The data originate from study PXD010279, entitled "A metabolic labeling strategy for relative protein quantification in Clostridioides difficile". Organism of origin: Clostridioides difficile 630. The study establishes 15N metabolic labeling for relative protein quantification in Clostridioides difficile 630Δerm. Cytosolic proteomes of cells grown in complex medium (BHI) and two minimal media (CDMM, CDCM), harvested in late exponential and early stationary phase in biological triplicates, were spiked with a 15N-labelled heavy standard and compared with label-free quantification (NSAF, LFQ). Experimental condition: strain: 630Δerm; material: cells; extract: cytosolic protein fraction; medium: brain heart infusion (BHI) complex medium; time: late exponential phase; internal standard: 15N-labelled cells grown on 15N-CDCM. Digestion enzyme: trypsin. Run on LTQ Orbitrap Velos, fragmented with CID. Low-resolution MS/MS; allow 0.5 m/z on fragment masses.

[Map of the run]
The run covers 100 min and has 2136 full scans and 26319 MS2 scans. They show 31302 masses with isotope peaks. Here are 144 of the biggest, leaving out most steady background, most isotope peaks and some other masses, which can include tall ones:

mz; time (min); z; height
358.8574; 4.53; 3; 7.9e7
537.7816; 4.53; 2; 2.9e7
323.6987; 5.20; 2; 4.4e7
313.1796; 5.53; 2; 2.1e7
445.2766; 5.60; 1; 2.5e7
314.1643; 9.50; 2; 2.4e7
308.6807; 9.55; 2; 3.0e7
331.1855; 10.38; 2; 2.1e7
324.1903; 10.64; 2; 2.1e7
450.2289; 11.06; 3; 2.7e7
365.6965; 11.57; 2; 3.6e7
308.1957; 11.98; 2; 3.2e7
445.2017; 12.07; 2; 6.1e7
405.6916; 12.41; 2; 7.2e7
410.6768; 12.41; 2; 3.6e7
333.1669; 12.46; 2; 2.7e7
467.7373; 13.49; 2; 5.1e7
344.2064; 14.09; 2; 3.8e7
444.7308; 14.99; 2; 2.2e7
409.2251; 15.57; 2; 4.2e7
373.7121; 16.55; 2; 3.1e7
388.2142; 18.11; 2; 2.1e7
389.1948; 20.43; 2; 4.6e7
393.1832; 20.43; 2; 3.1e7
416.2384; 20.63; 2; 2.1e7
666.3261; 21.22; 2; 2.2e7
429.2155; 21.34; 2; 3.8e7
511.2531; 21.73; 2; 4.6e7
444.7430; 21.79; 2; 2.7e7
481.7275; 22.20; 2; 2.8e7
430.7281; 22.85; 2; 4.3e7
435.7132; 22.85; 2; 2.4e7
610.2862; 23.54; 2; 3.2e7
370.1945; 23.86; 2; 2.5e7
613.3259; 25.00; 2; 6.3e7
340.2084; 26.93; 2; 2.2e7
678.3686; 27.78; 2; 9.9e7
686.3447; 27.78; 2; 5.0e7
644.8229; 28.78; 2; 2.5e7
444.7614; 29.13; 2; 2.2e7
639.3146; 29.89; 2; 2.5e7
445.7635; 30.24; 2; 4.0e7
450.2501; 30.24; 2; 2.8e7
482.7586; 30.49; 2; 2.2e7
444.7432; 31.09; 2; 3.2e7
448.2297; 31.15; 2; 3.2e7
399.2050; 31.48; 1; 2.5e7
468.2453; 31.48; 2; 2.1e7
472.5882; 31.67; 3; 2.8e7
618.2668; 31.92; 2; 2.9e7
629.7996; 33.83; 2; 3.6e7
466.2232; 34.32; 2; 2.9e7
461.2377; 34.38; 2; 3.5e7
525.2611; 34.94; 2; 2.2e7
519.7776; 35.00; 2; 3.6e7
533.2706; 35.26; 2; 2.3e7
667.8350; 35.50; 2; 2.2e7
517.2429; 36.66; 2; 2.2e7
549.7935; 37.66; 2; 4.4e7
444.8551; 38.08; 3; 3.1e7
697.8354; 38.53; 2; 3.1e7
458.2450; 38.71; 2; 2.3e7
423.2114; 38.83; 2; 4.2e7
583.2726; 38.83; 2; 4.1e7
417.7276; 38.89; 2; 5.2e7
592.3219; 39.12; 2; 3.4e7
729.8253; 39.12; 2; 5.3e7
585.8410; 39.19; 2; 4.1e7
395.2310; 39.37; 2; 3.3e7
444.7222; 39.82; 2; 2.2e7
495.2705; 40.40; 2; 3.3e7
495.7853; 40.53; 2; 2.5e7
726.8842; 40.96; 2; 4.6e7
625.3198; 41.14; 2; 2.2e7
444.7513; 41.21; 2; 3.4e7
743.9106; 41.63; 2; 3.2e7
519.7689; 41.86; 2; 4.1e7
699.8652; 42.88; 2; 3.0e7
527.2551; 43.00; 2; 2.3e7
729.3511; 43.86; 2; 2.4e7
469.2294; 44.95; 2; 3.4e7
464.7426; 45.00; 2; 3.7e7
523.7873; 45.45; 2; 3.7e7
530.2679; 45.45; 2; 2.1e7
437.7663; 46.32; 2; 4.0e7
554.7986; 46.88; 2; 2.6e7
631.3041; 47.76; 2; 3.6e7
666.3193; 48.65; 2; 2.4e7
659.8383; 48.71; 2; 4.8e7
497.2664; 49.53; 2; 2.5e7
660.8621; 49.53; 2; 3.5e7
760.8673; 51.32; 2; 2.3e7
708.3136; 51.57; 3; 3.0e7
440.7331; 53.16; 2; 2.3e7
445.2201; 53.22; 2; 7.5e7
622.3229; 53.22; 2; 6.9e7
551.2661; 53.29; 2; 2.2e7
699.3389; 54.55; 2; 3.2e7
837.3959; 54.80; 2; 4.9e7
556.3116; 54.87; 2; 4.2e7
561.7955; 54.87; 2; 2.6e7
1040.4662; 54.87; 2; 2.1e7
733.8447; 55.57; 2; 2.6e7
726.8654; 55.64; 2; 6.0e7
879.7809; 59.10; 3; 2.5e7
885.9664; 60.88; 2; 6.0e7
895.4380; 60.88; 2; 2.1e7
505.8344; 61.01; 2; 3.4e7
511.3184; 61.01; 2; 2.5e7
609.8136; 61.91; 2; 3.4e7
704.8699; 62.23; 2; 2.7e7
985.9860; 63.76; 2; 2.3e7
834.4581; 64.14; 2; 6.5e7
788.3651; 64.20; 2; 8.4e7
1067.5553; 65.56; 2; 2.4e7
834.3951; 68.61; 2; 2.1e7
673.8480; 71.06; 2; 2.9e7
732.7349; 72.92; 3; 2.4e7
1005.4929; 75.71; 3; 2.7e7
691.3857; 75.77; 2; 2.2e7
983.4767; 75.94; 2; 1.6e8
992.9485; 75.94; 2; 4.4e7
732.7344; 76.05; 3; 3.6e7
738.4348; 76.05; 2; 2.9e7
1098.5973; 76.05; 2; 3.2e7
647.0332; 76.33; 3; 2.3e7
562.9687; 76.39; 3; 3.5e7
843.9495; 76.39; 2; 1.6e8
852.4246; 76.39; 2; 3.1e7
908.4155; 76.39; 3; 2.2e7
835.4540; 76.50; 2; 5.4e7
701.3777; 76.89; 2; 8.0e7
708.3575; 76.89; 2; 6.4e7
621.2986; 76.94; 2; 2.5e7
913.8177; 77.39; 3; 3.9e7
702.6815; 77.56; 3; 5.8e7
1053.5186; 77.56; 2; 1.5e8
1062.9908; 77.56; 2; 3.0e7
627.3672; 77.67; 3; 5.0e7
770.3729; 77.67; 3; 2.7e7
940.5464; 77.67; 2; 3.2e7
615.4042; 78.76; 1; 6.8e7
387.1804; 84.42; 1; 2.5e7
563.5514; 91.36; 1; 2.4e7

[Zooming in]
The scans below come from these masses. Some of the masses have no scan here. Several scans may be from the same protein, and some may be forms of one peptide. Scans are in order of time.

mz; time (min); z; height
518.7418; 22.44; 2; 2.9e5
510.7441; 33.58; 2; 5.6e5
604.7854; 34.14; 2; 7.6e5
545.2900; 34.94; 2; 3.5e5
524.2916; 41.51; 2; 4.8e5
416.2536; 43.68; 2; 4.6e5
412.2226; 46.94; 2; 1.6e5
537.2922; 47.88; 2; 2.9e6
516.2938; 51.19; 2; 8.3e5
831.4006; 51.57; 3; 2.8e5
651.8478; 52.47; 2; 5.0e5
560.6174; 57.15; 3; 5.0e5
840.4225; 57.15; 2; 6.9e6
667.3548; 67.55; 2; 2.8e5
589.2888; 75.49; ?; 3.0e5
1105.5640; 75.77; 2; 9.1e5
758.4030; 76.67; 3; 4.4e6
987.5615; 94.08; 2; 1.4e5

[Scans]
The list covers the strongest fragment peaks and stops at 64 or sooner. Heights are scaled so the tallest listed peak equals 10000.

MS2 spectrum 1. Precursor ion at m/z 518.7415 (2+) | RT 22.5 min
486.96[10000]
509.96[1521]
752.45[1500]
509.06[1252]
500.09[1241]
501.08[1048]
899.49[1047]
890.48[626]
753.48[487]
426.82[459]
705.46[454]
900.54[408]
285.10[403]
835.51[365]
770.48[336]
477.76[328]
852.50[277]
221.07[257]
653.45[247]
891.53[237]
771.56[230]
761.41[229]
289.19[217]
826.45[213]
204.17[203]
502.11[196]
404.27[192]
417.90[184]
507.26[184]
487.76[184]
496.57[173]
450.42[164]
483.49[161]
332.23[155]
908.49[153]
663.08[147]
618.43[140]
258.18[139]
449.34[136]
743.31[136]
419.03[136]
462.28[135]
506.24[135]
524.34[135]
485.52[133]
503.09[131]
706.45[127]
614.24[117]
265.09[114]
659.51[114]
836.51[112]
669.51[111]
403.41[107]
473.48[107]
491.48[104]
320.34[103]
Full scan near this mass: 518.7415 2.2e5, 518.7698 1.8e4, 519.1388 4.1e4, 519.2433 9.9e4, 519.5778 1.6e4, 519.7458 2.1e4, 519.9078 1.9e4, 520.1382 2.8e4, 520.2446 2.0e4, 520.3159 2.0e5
Assigned peaks: 653.45 is y5 | 752.45 is y6 +V | 899.49 is y7 +M(ox) | 285.10 is b2 +HM(ox) | 761.41 is b6 | 890.48 is b7 +E | 509.96 is p-H2O²⁺ | 753.48 is y6 M+1 | 891.53 is b7 M+1 | 900.54 is y7 M+1
Peptide candidates:
- HM(ox)VETFEK: 99%
Protein: Peptidase T, M20B family (CD630_35210, Q181C0)

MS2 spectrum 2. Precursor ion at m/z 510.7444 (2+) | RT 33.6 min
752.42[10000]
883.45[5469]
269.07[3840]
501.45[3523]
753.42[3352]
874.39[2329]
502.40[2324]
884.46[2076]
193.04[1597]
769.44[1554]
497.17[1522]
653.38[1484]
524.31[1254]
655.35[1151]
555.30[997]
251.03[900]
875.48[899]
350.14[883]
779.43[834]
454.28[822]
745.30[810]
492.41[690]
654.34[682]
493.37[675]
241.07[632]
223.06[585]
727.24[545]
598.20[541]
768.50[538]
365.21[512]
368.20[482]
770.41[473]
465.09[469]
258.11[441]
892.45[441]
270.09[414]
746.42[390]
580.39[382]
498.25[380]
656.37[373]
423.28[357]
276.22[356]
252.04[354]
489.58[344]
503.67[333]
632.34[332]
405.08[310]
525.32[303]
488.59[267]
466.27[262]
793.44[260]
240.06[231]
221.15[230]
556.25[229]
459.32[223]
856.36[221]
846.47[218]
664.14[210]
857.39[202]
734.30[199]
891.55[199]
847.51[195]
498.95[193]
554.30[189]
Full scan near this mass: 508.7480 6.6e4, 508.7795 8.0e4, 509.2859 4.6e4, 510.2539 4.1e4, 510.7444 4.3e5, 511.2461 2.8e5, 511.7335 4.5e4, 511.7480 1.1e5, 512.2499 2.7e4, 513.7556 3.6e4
Compared with scan 1, this peptide measures about 15.99 Da lighter. The peaks in common include that scan's y5 and y6. Moved by the same mass: scan 1's b2 to 269.07, b6 to 745.30, b7 to 874.39, y7 to 883.45.
Assigned peaks: 276.22 is y2 +EK | 423.28 is y3 +F | 524.31 is y4 +T | 653.38 is y5 +E | 752.42 is y6 +V | 883.45 is y7 +M | 269.07 is b2 +HM | 368.20 is b3 +V | 497.17 is b4 +E | 598.20 is b5 +T | 745.30 is b6 +F | 874.39 is b7 +E | 258.11 is y2-H2O | 734.30 is y6-H2O | 251.03 is b2-H2O | 350.14 is b3-H2O | 727.24 is b6-H2O | 856.36 is b7-H2O | 241.07 is a2 | 501.45 is p-H2O²⁺ | 498.25 is b4 M+1 | 525.32 is y4 M+1 | 654.34 is y5 M+1 | 746.42 is b6 M+1 | 753.42 is y6 M+1 | 875.48 is b7 M+1 | 884.46 is y7 M+1
Peptide candidates:
- HMVETFEK: 99%
Protein: Peptidase T, M20B family (CD630_35210, Q181C0)

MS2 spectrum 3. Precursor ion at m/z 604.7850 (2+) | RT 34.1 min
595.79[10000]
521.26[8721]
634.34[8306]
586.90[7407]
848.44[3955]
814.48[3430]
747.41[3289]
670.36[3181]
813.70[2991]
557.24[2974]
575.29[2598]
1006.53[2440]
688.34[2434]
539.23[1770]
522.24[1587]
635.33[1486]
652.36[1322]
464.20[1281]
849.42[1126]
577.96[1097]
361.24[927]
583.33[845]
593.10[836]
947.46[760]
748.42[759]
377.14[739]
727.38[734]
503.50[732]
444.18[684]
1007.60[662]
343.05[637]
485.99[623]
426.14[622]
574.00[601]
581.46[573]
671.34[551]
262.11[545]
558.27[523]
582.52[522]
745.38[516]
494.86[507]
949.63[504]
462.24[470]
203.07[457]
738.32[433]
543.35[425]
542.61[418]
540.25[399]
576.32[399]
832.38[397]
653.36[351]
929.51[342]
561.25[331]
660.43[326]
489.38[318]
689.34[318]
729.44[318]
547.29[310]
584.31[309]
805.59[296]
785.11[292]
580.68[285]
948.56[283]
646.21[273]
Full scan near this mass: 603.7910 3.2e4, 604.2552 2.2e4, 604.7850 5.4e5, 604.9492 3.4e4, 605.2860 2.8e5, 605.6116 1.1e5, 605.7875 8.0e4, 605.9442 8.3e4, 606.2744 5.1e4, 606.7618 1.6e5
Assigned peaks: 262.11 is y2 +DK | 377.14 is y3 +D | 464.20 is y4 +S | 521.26 is y5 +G | 634.34 is y6 +L | 747.41 is y7 +I | 848.44 is y8 +T | 949.63 is y9 +T | 1006.53 is y10 +G | 561.25 is y11²⁺ +D | 203.07 is b2 +SD | 361.24 is b4 +GT | 462.24 is b5 +T | 575.29 is b6 +I | 688.34 is b7 +L | 745.38 is b8 +G | 832.38 is b9 +S | 947.46 is b10 +D | 729.44 is y7-H2O | 343.05 is b4-H2O | 444.18 is b5-H2O | 557.24 is b6-H2O | 670.36 is b7-H2O | 727.38 is b8-H2O | 814.48 is b9-H2O | 929.51 is b10-H2O | 547.29 is a6 | 595.79 is p-H2O²⁺ | 522.24 is y5 M+1 | 558.27 is b6-H2O M+1 | 576.32 is b6 M+1 | 635.33 is y6 M+1 | 671.34 is b7-H2O M+1 | 689.34 is b7 M+1 | 748.42 is y7 M+1 | 849.42 is y8 M+1 | 948.56 is b10 M+1 | 1007.60 is y10 M+1
Peptide candidates:
- SDGTTILGSDDK: 99%
Protein: Peptidase T, M20B family (CD630_35210, Q181C0)

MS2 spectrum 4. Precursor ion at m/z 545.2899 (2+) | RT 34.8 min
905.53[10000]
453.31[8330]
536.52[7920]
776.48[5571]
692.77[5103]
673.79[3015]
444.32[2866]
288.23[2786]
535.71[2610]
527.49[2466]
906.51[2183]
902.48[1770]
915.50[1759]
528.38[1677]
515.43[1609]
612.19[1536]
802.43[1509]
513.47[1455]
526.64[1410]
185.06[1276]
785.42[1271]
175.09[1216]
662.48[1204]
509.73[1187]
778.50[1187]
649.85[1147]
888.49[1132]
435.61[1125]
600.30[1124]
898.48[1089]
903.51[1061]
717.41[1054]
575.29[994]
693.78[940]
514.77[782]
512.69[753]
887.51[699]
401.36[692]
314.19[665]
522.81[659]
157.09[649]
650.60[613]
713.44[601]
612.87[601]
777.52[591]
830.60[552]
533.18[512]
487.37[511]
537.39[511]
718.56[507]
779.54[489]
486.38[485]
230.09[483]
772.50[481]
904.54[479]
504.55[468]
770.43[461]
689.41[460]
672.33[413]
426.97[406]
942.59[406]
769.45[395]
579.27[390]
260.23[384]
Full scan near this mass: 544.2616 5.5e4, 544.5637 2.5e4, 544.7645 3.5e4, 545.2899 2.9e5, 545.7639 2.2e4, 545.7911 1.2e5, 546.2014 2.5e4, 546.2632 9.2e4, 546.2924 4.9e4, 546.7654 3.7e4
Assigned peaks: 175.09 is y1 +R | 288.23 is y2 +L | 401.36 is y3 +L | 515.43 is y4 +N | 662.48 is y5 +M(ox) | 776.48 is y6 +N | 905.53 is y7 +E | 453.31 is y7²⁺ | 509.73 is y8²⁺ +I | 185.06 is b2 +AI | 314.19 is b3 +E | 575.29 is b5 +NM(ox) | 689.41 is b6 +N | 802.43 is b7 +L | 915.50 is b8 +L | 888.49 is y7-NH3 | 444.32 is y7-H2O²⁺ | 672.33 is b6-NH3 | 785.42 is b7-NH3 | 898.48 is b8-NH3 | 536.52 is p-H2O²⁺ | 777.52 is y6 M+1 | 906.51 is y7 M+1
Peptide candidates:
- AIENM(ox)NLLR: 99%
Protein: Peptidase T, M20B family (CD630_35210, Q181C0)

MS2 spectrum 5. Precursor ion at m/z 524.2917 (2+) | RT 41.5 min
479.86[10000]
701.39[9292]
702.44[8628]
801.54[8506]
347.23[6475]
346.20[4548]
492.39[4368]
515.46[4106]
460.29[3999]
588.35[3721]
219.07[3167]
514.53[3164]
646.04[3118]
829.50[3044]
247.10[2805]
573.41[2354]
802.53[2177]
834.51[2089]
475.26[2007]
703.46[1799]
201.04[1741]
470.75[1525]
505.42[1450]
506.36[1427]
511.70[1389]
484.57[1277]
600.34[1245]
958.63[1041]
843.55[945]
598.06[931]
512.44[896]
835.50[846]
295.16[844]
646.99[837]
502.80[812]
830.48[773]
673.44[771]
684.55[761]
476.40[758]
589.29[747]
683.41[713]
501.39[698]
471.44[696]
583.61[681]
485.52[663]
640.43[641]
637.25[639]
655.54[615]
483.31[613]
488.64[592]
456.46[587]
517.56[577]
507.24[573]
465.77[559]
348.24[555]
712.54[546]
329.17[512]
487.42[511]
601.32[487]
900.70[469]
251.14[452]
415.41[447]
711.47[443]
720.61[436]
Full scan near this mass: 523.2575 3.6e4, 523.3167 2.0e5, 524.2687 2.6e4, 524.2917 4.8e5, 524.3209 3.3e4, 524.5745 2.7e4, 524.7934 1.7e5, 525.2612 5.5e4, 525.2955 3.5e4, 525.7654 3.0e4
Assigned peaks: 347.23 is y3 +KEA | 460.29 is y4 +I | 573.41 is y5 +I | 702.44 is y6 +E | 801.54 is y7 +V | 900.70 is y8 +V | 247.10 is b2 +M(ox)V | 346.20 is b3 +V | 475.26 is b4 +E | 588.35 is b5 +I | 701.39 is b6 +I | 829.50 is b7 +K | 958.63 is b8 +E | 479.86 is b8²⁺ | 201.04 is y2-H2O | 683.41 is b6-H2O | 673.44 is a6 | 219.07 is y2 or a2 | 515.46 is p-H2O²⁺ | 476.40 is b4 M+1 | 589.29 is b5 M+1 | 703.46 is y6 M+1 | 802.53 is y7 M+1 | 830.48 is b7 M+1
Peptide candidates:
- M(ox)VVEIIKEA: 99%
Protein: Peptidase T, M20B family (CD630_35210, Q181C0)

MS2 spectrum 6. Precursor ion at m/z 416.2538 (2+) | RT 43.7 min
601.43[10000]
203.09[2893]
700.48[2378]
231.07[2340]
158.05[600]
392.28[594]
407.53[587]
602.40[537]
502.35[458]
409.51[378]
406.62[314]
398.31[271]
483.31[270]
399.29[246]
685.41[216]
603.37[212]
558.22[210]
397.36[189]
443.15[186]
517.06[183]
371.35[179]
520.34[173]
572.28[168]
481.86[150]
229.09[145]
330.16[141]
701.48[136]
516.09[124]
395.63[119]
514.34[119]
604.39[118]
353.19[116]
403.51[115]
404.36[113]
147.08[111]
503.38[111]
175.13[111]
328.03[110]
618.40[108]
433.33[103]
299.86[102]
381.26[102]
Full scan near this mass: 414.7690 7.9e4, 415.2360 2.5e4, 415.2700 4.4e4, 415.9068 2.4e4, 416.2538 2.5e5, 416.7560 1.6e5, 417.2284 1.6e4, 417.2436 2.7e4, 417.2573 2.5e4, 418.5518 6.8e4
Assigned peaks: 502.35 is y4 | 601.43 is y5 +V | 700.48 is y6 +V | 231.07 is b2 +MV | 685.41 is b6 | 203.09 is a2 | 503.38 is y4 M+1 | 602.40 is y5 M+1 | 701.48 is y6 M+1
Peptide candidates:
- MVVEIIK: 99%
Protein: Peptidase T, M20B family (CD630_35210, Q181C0)

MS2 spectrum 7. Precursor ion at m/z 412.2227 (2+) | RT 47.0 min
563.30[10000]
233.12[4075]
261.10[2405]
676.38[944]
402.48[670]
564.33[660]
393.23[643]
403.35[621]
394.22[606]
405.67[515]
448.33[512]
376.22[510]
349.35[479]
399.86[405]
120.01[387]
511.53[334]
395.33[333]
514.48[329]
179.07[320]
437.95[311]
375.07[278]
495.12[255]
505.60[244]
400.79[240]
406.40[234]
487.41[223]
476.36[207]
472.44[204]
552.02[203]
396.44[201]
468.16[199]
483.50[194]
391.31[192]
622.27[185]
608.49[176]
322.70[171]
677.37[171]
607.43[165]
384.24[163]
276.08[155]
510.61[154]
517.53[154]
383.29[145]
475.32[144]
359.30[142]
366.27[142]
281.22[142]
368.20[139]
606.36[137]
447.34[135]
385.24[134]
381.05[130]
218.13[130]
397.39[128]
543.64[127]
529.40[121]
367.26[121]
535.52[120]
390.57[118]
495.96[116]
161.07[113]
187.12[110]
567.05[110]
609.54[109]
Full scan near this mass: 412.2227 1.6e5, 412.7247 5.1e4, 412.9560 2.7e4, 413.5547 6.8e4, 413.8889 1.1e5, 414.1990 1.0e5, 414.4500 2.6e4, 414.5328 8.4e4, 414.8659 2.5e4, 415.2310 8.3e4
Assigned peaks: 349.35 is y3 +MAK | 448.33 is y4 +V | 563.30 is y5 +D | 676.38 is y6 +L | 261.10 is b2 +FL | 376.22 is b3 +D | 233.12 is a2 | 564.33 is y5 M+1
Peptide candidates:
- FLDVMAK: 99%
Protein: 2-hydroxyisocaproyl-CoA dehydratase activator (hadI, Q5U925)

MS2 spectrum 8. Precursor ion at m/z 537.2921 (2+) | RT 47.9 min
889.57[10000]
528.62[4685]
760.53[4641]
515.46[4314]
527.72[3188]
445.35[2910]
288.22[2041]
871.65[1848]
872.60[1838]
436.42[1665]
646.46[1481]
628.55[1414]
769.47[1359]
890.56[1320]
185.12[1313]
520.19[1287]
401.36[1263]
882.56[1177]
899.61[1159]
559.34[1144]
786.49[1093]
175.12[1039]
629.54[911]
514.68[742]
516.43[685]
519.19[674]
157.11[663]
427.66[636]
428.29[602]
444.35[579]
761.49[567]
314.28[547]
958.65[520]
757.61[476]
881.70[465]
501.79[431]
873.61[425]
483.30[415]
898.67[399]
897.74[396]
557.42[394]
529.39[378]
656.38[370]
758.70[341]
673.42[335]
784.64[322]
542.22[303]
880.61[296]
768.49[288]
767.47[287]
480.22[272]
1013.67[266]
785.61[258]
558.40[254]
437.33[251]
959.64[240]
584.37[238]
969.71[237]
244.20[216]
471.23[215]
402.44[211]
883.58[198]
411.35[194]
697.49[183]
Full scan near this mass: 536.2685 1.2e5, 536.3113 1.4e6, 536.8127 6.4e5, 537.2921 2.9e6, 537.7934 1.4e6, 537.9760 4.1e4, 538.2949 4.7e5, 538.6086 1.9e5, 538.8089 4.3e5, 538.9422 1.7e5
Compared with scan 4, this peptide measures about 16.00 Da lighter. The peaks in common include that scan's b2, b3, y1, y2, y3 and y4. Shifted by that mass: that scan's b5 to 559.34, b6 to 673.42, b7 to 786.49, b8 to 899.61, y5 to 646.46.
Assigned peaks: 175.12 is y1 +R | 288.22 is y2 +L | 401.36 is y3 +L | 515.46 is y4 +N | 646.46 is y5 +M | 760.53 is y6 +N | 889.57 is y7 +E | 445.35 is y7²⁺ | 185.12 is b2 +AI | 314.28 is b3 +E | 428.29 is b4 +N | 559.34 is b5 +M | 673.42 is b6 +N | 786.49 is b7 +L | 899.61 is b8 +L | 436.42 is y7-H2O²⁺ | 411.35 is b4-NH3 | 542.22 is b5-NH3 | 656.38 is b6-NH3 | 768.49 is b7-H2O | 769.47 is b7-NH3 | 882.56 is b8-NH3 | 528.62 is p-H2O²⁺ | 402.44 is y3 M+1 | 516.43 is y4 M+1 | 761.49 is y6 M+1 | 883.58 is b8-NH3 M+1 | 890.56 is y7 M+1
Peptide candidates:
- AIENMNLLR: 99%
Protein: Peptidase T, M20B family (CD630_35210, Q181C0)

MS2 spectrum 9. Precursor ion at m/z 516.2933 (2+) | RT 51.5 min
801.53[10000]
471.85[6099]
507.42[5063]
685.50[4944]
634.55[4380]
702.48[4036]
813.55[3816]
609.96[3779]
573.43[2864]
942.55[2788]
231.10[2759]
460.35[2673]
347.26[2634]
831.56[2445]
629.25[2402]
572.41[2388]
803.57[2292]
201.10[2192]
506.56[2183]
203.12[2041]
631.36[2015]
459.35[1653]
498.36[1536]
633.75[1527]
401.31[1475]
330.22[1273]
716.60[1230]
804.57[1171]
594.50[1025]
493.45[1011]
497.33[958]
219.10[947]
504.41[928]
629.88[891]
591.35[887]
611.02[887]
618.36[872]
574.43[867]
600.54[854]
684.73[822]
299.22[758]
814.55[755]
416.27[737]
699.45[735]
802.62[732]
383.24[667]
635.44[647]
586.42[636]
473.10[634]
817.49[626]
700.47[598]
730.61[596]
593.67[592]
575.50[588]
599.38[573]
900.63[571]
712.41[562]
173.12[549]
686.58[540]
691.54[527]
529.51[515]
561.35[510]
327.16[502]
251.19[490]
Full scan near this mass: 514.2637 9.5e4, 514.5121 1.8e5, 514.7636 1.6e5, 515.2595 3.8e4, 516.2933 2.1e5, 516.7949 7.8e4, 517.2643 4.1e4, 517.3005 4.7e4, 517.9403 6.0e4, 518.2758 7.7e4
Against scan 5, the neutral mass is about 16.00 Da lighter. Shared peaks include that scan's y3, y4, y5, y6, y7 and y8. Moved by the same mass: that scan's b2 to 231.10, b3 to 330.22, b4 to 459.35, b5 to 572.41, b6 to 685.50.
Assigned peaks: 219.10 is y2 +EA | 347.26 is y3 +K | 460.35 is y4 +I | 573.43 is y5 +I | 702.48 is y6 +E | 801.53 is y7 +V | 401.31 is y7²⁺ | 900.63 is y8 +V | 231.10 is b2 +MV | 330.22 is b3 +V | 459.35 is b4 +E | 572.41 is b5 +I | 685.50 is b6 +I | 813.55 is b7 +K | 942.55 is b8 +E | 471.85 is b8²⁺ | 201.10 is y2-H2O | 203.12 is a2 | 507.42 is p-H2O²⁺ | 574.43 is y5 M+1 | 686.58 is b6 M+1 | 802.62 is y7 M+1 | 814.55 is b7 M+1
Peptide candidates:
- MVVEIIKEA: 99%
Protein: Peptidase T, M20B family (CD630_35210, Q181C0)

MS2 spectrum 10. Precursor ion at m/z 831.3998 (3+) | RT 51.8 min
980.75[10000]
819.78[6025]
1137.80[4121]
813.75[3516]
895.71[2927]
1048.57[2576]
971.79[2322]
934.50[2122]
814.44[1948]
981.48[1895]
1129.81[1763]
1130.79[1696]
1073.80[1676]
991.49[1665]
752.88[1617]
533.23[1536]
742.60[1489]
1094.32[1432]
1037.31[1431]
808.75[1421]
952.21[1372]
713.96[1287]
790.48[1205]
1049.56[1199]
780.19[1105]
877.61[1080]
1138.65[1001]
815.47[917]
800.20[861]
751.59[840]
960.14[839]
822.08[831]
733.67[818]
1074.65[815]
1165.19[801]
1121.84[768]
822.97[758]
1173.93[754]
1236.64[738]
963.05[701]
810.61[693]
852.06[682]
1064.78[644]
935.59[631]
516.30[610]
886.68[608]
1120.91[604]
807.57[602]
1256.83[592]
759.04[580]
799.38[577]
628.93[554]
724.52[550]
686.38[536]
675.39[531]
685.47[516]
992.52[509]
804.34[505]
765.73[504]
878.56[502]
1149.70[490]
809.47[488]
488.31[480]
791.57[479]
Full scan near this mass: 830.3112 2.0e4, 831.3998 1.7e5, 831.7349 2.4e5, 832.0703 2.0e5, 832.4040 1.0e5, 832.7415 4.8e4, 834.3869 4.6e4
Assigned peaks: 675.39 is y6 | 790.48 is y7 +D | 877.61 is y8 +S | 934.50 is y9 +G | 991.49 is y10 +G | 1048.57 is y11 +G | 1149.70 is y12 +T | 1236.64 is y13 +S | 895.71 is y18²⁺ | 952.21 is y19²⁺ +I | 980.75 is y20²⁺ +G | 1037.31 is y21²⁺ +L | 1094.32 is y22²⁺ +N | 1137.80 is y23²⁺ +S | 533.23 is b5 | 628.93 is b12²⁺ | 751.59 is b15²⁺ +STG | 780.19 is b16²⁺ +G | 808.75 is b17²⁺ +G | 852.06 is b18²⁺ +S | 960.14 is b20²⁺ +DT | 1073.80 is b22²⁺ +NI | 822.08 is y17-H2O²⁺ | 516.30 is b5-NH3 | 685.47 is b7-H2O | 686.38 is b7-NH3 | 814.44 is b8-H2O | 713.96 is b14-H2O²⁺ | 742.60 is b15-H2O²⁺ | 799.38 is b17-H2O²⁺ | 791.57 is y7 M+1 | 815.47 is b8-H2O M+1 | 878.56 is y8 M+1 | 935.59 is y9 M+1 | 992.52 is y10 M+1 | 1049.56 is y11 M+1
Peptide candidates:
- AFSNLGIEGHTESTGGGSDTNILSK: 99%
Protein: Peptidase T, M20B family (CD630_35210, Q181C0)

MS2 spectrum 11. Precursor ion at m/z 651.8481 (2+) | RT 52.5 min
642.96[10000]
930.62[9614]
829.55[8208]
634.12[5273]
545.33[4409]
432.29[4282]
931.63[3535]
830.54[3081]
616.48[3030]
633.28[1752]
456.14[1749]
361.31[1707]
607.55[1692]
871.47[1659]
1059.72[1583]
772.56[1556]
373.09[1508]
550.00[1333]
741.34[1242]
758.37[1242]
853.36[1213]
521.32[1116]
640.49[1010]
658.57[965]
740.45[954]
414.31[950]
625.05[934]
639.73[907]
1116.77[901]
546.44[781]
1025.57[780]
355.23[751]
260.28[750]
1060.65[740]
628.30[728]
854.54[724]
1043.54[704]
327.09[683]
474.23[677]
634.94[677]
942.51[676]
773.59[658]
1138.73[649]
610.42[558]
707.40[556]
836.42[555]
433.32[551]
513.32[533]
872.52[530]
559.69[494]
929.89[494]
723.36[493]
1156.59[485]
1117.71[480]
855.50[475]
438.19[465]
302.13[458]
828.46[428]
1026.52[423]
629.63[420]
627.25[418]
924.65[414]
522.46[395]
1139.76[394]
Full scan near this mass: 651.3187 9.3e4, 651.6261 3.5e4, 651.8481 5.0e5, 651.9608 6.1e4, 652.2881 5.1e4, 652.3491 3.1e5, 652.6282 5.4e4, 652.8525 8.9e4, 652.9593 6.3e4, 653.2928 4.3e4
Assigned peaks: 260.28 is y2 +LK | 361.31 is y3 +T | 432.29 is y4 +A | 545.33 is y5 +I | 658.57 is y6 +I | 772.56 is y7 +N | 829.55 is y8 +G | 930.62 is y9 +T | 1059.72 is y10 +E | 1116.77 is y11 +G | 616.48 is y12²⁺ +N(deam) | 373.09 is b4 | 474.23 is b5 +T | 758.37 is b8 +GNI | 871.47 is b9 +I | 942.51 is b10 +A | 1043.54 is b11 +T | 1156.59 is b12 +L | 414.31 is y4-H2O | 640.49 is y6-H2O | 521.32 is y10-H2O²⁺ | 550.00 is y11-H2O²⁺ | 607.55 is y12-H2O²⁺ | 355.23 is b4-H2O | 456.14 is b5-H2O | 513.32 is b6-H2O | 627.25 is b7-H2O | 628.30 is b7-NH3 | 740.45 is b8-H2O | 741.34 is b8-NH3 | 853.36 is b9-H2O | 1025.57 is b11-H2O | 1138.73 is b12-H2O | 642.96 is p-H2O²⁺ | 433.32 is y4 M+1 | 546.44 is y5 M+1 | 773.59 is y7 M+1 | 830.54 is y8 M+1 | 872.52 is b9 M+1 | 931.63 is y9 M+1 | 1060.65 is y10 M+1 | 1117.71 is y11 M+1 | 1139.76 is b12-H2O M+1
Peptide candidates:
- AN(deam)GETGNIIATLK: 90%
Protein: Peptidase T, M20B family (CD630_35210, Q181C0)

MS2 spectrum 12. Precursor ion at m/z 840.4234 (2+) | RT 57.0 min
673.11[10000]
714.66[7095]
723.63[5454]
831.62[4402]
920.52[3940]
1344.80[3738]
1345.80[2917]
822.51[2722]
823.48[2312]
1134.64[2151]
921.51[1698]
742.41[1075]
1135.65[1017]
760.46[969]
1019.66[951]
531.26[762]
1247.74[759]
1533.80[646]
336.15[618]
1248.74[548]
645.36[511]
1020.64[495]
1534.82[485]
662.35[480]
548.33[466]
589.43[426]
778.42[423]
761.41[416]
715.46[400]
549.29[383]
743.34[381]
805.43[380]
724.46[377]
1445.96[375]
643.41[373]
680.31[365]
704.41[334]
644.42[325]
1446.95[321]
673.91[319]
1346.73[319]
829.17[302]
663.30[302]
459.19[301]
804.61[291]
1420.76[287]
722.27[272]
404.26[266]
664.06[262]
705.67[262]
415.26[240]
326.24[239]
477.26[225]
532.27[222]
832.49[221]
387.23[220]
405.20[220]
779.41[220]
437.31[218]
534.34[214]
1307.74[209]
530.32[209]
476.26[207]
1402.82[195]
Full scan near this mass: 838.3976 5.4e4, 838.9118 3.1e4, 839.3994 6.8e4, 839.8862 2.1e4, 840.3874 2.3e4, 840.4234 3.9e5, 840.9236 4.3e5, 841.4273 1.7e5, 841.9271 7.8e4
Assigned peaks: 589.43 is y5 | 704.41 is y6 +D | 920.52 is y8 +SE | 1019.66 is y9 +V | 1134.64 is y10 +D | 1247.74 is y11 +I | 1344.80 is y12 +P | 673.11 is y12²⁺ | 723.63 is y13²⁺ +T | 336.15 is b3 +AYT | 760.46 is b7 | 1307.74 is b12 | 1420.76 is b13 +I | 1533.80 is b14 +I | 714.66 is y13-H2O²⁺ | 415.26 is b4-H2O | 643.41 is b6-H2O | 742.41 is b7-H2O | 1402.82 is b13-H2O | 831.62 is p-H2O²⁺ | 743.34 is b7-H2O M+1 | 761.41 is b7 M+1 | 921.51 is y8 M+1 | 1020.64 is y9 M+1 | 1135.65 is y10 M+1 | 1248.74 is y11 M+1 | 1345.80 is y12 M+1 | 1534.82 is b14 M+1
Peptide candidates:
- AYTPIDVSEDSEIIK: 99%
Protein: Peptidase T, M20B family (CD630_35210, Q181C0)

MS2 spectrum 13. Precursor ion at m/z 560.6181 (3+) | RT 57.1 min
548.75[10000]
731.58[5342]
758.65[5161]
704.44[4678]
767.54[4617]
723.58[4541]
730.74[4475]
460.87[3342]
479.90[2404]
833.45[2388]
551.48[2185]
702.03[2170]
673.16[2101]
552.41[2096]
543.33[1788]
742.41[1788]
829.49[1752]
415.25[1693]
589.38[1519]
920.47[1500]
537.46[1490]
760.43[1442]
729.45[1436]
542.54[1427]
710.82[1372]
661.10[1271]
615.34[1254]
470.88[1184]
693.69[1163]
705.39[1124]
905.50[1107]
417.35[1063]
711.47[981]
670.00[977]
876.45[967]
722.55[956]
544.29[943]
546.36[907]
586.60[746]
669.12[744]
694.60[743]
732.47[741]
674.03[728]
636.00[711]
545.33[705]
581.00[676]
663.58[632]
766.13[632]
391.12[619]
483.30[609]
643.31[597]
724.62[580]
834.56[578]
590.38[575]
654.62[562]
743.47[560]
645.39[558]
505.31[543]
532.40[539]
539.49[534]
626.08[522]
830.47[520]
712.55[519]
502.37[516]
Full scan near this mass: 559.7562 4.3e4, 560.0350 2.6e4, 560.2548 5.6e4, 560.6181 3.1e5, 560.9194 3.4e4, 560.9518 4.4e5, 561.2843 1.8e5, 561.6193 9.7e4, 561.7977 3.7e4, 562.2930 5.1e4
Same neutral mass as scan 12, at another charge and at about the same time. The peaks in common include scan 12's b7, y5, y6, y8, y12²⁺ and y13²⁺.
Assigned peaks: 502.37 is y4 | 589.38 is y5 +S | 704.44 is y6 +D | 833.45 is y7 +E | 417.35 is y7²⁺ | 920.47 is y8 +S | 460.87 is y8²⁺ | 673.16 is y12²⁺ | 723.58 is y13²⁺ +T | 760.43 is b7 | 710.82 is b13²⁺ | 767.54 is b14²⁺ +I | 643.31 is b6-H2O | 742.41 is b7-H2O | 479.90 is b9-H2O²⁺ | 537.46 is b10-H2O²⁺ | 702.03 is b13-H2O²⁺ | 758.65 is b14-H2O²⁺ | 415.25 is b4-H2O or b8-H2O²⁺ | 546.36 is b5 or b10²⁺ | 590.38 is y5 M+1 | 705.39 is y6 M+1 | 743.47 is b7-H2O M+1 | 834.56 is y7 M+1
Peptide candidates:
- AYTPIDVSEDSEIIK: 99%
Protein: Peptidase T, M20B family (CD630_35210, Q181C0)

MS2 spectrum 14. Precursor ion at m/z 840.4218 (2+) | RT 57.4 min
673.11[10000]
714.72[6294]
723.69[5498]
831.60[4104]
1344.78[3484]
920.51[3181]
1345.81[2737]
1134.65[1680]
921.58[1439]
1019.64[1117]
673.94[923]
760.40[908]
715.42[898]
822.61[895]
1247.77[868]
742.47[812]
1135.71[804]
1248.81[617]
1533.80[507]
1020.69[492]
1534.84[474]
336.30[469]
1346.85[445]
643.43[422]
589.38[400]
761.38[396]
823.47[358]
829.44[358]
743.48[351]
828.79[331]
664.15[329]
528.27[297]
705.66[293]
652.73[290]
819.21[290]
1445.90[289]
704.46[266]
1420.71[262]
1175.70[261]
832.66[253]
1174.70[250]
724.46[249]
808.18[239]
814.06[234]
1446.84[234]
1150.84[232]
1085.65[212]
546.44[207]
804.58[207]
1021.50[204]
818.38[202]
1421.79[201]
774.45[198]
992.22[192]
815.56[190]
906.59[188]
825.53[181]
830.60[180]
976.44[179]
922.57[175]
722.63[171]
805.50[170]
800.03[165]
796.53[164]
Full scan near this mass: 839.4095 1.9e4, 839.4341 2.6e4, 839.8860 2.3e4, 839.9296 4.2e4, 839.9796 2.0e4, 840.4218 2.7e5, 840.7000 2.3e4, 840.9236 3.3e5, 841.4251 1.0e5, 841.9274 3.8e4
Same precursor as scan 12 and at about the same time. The peaks in common include that scan's y6, y8, y9, y10, y11, y12, y12²⁺ and y13²⁺.
Assigned peaks: 589.38 is y5 | 704.46 is y6 +D | 920.51 is y8 +SE | 1019.64 is y9 +V | 1134.65 is y10 +D | 1247.77 is y11 +I | 1344.78 is y12 +P | 673.11 is y12²⁺ | 1445.90 is y13 +T | 723.69 is y13²⁺ | 336.30 is b3 +AYT | 546.44 is b5 +PI | 760.40 is b7 +DV | 1420.71 is b13 | 1533.80 is b14 +I | 815.56 is y7-H2O | 714.72 is y13-H2O²⁺ | 528.27 is b5-H2O | 643.43 is b6-H2O | 742.47 is b7-H2O | 829.44 is b8-H2O | 831.60 is p-H2O²⁺ | 761.38 is b7 M+1 | 830.60 is b8-H2O M+1 | 921.58 is y8 M+1 | 1020.69 is y9 M+1 | 1135.71 is y10 M+1 | 1248.81 is y11 M+1 | 1345.81 is y12 M+1 | 1421.79 is b13 M+1 | 1446.84 is y13 M+1 | 1534.84 is b14 M+1
Peptide candidates:
- AYTPIDVSEDSEIIK: 99%
Protein: Peptidase T, M20B family (CD630_35210, Q181C0)

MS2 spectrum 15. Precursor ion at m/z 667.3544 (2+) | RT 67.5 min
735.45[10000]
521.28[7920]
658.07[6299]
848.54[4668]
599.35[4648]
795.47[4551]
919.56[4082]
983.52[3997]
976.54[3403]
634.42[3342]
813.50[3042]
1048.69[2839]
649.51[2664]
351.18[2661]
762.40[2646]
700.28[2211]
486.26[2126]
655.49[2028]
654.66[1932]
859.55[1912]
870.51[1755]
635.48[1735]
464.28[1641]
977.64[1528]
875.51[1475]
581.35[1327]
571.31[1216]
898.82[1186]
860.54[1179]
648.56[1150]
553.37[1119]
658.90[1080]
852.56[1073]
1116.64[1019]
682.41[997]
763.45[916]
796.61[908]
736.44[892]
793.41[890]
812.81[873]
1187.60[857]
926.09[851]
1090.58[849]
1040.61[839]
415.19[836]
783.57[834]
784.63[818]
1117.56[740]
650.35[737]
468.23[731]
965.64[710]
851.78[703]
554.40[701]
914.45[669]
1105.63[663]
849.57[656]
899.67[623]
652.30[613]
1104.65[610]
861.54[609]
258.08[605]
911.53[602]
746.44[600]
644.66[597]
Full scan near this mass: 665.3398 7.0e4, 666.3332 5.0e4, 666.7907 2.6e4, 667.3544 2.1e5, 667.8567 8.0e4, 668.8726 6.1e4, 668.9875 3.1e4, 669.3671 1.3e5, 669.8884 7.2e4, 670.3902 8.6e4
Assigned peaks: 351.18 is y3 +GM(ox)K | 464.28 is y4 +I | 521.28 is y5 +G | 634.42 is y6 +L | 735.45 is y7 +T | 848.54 is y8 +I | 919.56 is y9 +A | 1048.69 is y10 +E | 415.19 is b4 | 486.26 is b5 +A | 599.35 is b6 +I | 700.28 is b7 +T | 813.50 is b8 +L | 870.51 is b9 +G | 983.52 is b10 +I | 1040.61 is b11 +G | 1187.60 is b12 +M(ox) | 468.23 is b5-H2O | 682.41 is b7-H2O | 795.47 is b8-H2O | 852.56 is b9-H2O | 965.64 is b10-H2O | 258.08 is a3 | 571.31 is a6 | 581.35 is b6-H2O or y11²⁺ | 658.07 is p-H2O²⁺ | 635.48 is y6 M+1 | 736.44 is y7 M+1 | 796.61 is b8-H2O M+1 | 849.57 is y8 M+1
Peptide candidates:
- N(deam)GIEAITLGIGM(ox)K: 99%
Protein: Peptidase T, M20B family (CD630_35210, Q181C0)

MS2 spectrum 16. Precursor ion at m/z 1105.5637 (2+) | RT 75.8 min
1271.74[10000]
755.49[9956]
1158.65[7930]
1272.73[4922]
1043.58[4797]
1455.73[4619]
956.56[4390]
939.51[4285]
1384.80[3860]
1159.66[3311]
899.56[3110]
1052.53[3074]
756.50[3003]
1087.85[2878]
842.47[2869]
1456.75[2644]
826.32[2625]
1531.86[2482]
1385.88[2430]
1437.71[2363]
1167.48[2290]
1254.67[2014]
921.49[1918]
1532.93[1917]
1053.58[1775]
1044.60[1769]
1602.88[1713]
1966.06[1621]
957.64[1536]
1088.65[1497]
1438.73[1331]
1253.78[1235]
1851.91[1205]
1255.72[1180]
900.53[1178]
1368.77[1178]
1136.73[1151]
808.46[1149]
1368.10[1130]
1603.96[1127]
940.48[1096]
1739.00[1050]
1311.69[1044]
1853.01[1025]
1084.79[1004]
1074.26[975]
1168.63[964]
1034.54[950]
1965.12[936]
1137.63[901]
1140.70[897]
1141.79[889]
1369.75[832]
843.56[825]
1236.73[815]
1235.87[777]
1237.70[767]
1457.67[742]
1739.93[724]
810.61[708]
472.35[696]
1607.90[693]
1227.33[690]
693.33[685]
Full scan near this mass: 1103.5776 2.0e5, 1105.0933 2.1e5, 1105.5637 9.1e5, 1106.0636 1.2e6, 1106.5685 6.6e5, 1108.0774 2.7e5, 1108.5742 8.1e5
Assigned peaks: 472.35 is y4 | 755.49 is y7 +PGE | 842.47 is y8 +S | 899.56 is y9 +G | 956.56 is y10 +G | 1043.58 is y11 +S | 1158.65 is y12 +D | 1271.74 is y13 +L | 1384.80 is y14 +I | 693.33 is y14²⁺ | 1531.86 is y15 +F | 1602.88 is y16 +A | 826.32 is b7 | 939.51 is b8 +I | 1052.53 is b9 +L | 1167.48 is b10 +D | 1311.69 is b12 +SG | 1368.77 is b13 +G | 1455.73 is b14 +S | 1851.91 is b18 | 1140.70 is y12-H2O | 1253.78 is y13-H2O | 808.46 is b7-H2O | 921.49 is b8-H2O | 1034.54 is b9-H2O | 1437.71 is b14-H2O | 1254.67 is b11 or y13-NH3 | 756.50 is y7 M+1 | 843.56 is y8 M+1 | 900.53 is y9 M+1 | 940.48 is b8 M+1 | 957.64 is y10 M+1 | 1044.60 is y11 M+1 | 1053.58 is b9 M+1 | 1159.66 is y12 M+1 | 1168.63 is b10 M+1 | 1272.73 is y13 M+1 | 1369.75 is b13 M+1 | 1385.88 is y14 M+1 | 1438.73 is b14-H2O M+1 | 1456.75 is b14 M+1 | 1532.93 is y15 M+1 | 1603.96 is y16 M+1 | 1853.01 is b18 M+1
Peptide candidates:
- IDSEYAFILDSGGSPGEIIVK: 99%
Protein: Peptidase T, M20B family (CD630_35210, Q181C0)

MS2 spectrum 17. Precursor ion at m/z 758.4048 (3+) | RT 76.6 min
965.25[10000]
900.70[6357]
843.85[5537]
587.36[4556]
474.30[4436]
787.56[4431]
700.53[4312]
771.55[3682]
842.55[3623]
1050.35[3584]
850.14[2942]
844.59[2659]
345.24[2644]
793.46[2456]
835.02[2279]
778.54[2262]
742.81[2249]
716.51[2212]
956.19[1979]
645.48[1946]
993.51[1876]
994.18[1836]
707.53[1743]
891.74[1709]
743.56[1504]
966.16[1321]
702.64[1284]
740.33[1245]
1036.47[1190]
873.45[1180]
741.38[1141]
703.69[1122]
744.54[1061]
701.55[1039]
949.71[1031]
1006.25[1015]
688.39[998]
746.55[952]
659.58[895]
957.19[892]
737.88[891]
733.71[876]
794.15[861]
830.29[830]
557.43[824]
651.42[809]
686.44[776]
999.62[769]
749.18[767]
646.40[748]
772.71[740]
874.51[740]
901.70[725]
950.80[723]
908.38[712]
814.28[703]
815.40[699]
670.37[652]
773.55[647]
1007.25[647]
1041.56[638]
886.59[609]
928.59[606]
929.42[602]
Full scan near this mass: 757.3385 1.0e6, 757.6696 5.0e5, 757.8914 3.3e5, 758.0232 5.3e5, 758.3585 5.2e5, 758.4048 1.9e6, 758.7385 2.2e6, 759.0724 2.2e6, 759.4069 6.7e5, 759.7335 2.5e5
Assigned peaks: 345.24 is y3 +GLR | 474.30 is y4 +E | 587.36 is y5 +L | 700.53 is y6 +I | 771.55 is y7 +A | 842.55 is y8 +A | 793.46 is y16²⁺ | 850.14 is y17²⁺ +L | 688.39 is b7 | 716.51 is b15²⁺ | 787.56 is b17²⁺ +AA | 843.85 is b18²⁺ +I | 900.70 is b19²⁺ +L | 965.25 is b20²⁺ +E | 993.51 is b21²⁺ +G | 1050.35 is b22²⁺ +L | 670.37 is b7-H2O | 707.53 is b15-H2O²⁺ | 778.54 is b17-H2O²⁺ | 835.02 is b18-H2O²⁺ | 891.74 is b19-H2O²⁺ | 956.19 is b20-H2O²⁺ | 701.55 is y6 M+1 | 772.71 is y7 M+1
Peptide candidates:
- SDGTTILGSDDKAGIAAILEGLR: 99%
Protein: Peptidase T, M20B family (CD630_35210, Q181C0)

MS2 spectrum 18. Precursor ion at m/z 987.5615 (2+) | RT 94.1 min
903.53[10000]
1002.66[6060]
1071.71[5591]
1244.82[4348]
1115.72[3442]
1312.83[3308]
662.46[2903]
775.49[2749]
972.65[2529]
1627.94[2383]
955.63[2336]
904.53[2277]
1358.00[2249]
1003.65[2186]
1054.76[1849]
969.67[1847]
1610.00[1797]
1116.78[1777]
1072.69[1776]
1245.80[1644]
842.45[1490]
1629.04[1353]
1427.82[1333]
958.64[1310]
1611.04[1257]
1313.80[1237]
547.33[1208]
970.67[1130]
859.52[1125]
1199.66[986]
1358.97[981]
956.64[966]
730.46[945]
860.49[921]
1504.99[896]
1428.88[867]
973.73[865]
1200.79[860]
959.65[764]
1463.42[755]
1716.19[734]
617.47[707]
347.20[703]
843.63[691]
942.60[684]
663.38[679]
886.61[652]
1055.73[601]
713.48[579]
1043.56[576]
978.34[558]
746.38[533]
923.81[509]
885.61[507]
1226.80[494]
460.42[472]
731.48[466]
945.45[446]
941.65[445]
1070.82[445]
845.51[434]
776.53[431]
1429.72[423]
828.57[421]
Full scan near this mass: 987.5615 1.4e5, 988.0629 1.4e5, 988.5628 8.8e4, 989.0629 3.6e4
Assigned peaks: 347.20 is y3 +SLK | 460.42 is y4 +L | 547.33 is y5 +S | 662.46 is y6 +D | 775.49 is y7 +I | 903.53 is y8 +Q | 1002.66 is y9 +V | 1115.72 is y10 +L | 1244.82 is y11 +E | 1358.00 is y12 +L | 1504.99 is y13 +F | 617.47 is b5 | 730.46 is b6 +L | 859.52 is b7 +E | 972.65 is b8 +L | 1071.71 is b9 +V | 1199.66 is b10 +Q | 1312.83 is b11 +I | 1427.82 is b12 +D | 1627.94 is b14 +SL | 885.61 is y8-H2O | 886.61 is y8-NH3 | 1226.80 is y11-H2O | 713.48 is b6-NH3 | 842.45 is b7-NH3 | 955.63 is b8-NH3 | 1610.00 is b14-H2O | 663.38 is y6 M+1 | 731.48 is b6 M+1 | 776.53 is y7 M+1 | 843.63 is b7-NH3 M+1 | 904.53 is y8 M+1 | 956.64 is b8-NH3 M+1 | 973.73 is b8 M+1 | 1003.65 is y9 M+1 | 1072.69 is b9 M+1 | 1116.78 is y10 M+1 | 1200.79 is b10 M+1 | 1245.80 is y11 M+1 | 1313.80 is b11 M+1 | 1358.97 is y12 M+1 | 1428.88 is b12 M+1 | 1611.04 is b14-H2O M+1 | 1629.04 is b14 M+1
Peptide candidates:
- ILNEFLELVQIDSLSLK: 99%
Protein: Peptidase T, M20B family (CD630_35210, Q181C0)

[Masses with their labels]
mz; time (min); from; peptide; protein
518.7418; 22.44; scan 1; HM(ox)VETFEK; Peptidase T, M20B family (Q181C0)
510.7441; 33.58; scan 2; HMVETFEK; Peptidase T, M20B family (Q181C0)
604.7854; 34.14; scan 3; SDGTTILGSDDK; Peptidase T, M20B family (Q181C0)
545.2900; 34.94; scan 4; AIENM(ox)NLLR; Peptidase T, M20B family (Q181C0)
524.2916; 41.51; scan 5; M(ox)VVEIIKEA; Peptidase T, M20B family (Q181C0)
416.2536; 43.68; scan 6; MVVEIIK; Peptidase T, M20B family (Q181C0)
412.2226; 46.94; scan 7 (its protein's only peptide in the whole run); FLDVMAK; hadI (rests on one peptide)
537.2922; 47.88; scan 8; AIENMNLLR; Peptidase T, M20B family (Q181C0)
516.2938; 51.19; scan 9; MVVEIIKEA; Peptidase T, M20B family (Q181C0)
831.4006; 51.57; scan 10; AFSNLGIEGHTESTGGGSDTNILSK; Peptidase T, M20B family (Q181C0)
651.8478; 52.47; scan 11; AN(deam)GETGNIIATLK; Peptidase T, M20B family (Q181C0)
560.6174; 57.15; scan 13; AYTPIDVSEDSEIIK; Peptidase T, M20B family (Q181C0)
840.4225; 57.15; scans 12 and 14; AYTPIDVSEDSEIIK; Peptidase T, M20B family (Q181C0)
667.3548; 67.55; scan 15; N(deam)GIEAITLGIGM(ox)K; Peptidase T, M20B family (Q181C0)
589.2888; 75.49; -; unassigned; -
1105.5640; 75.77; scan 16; IDSEYAFILDSGGSPGEIIVK; Peptidase T, M20B family (Q181C0)
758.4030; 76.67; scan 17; SDGTTILGSDDKAGIAAILEGLR; Peptidase T, M20B family (Q181C0)
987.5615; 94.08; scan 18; ILNEFLELVQIDSLSLK; Peptidase T, M20B family (Q181C0)

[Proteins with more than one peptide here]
- Scans 1, 2, 3, 4, 5, 6, 8, 9, 10, 11, 12, 13, 14, 15, 16, 17 and 18: 12 peptides of Peptidase T, M20B family (CD630_35210, Q181C0). These scans cover residues 7-23, 51-63, 99-121, 156-176, 211-219, 264-271, 287-301, 306-343 and 363-371 of its 371 residues.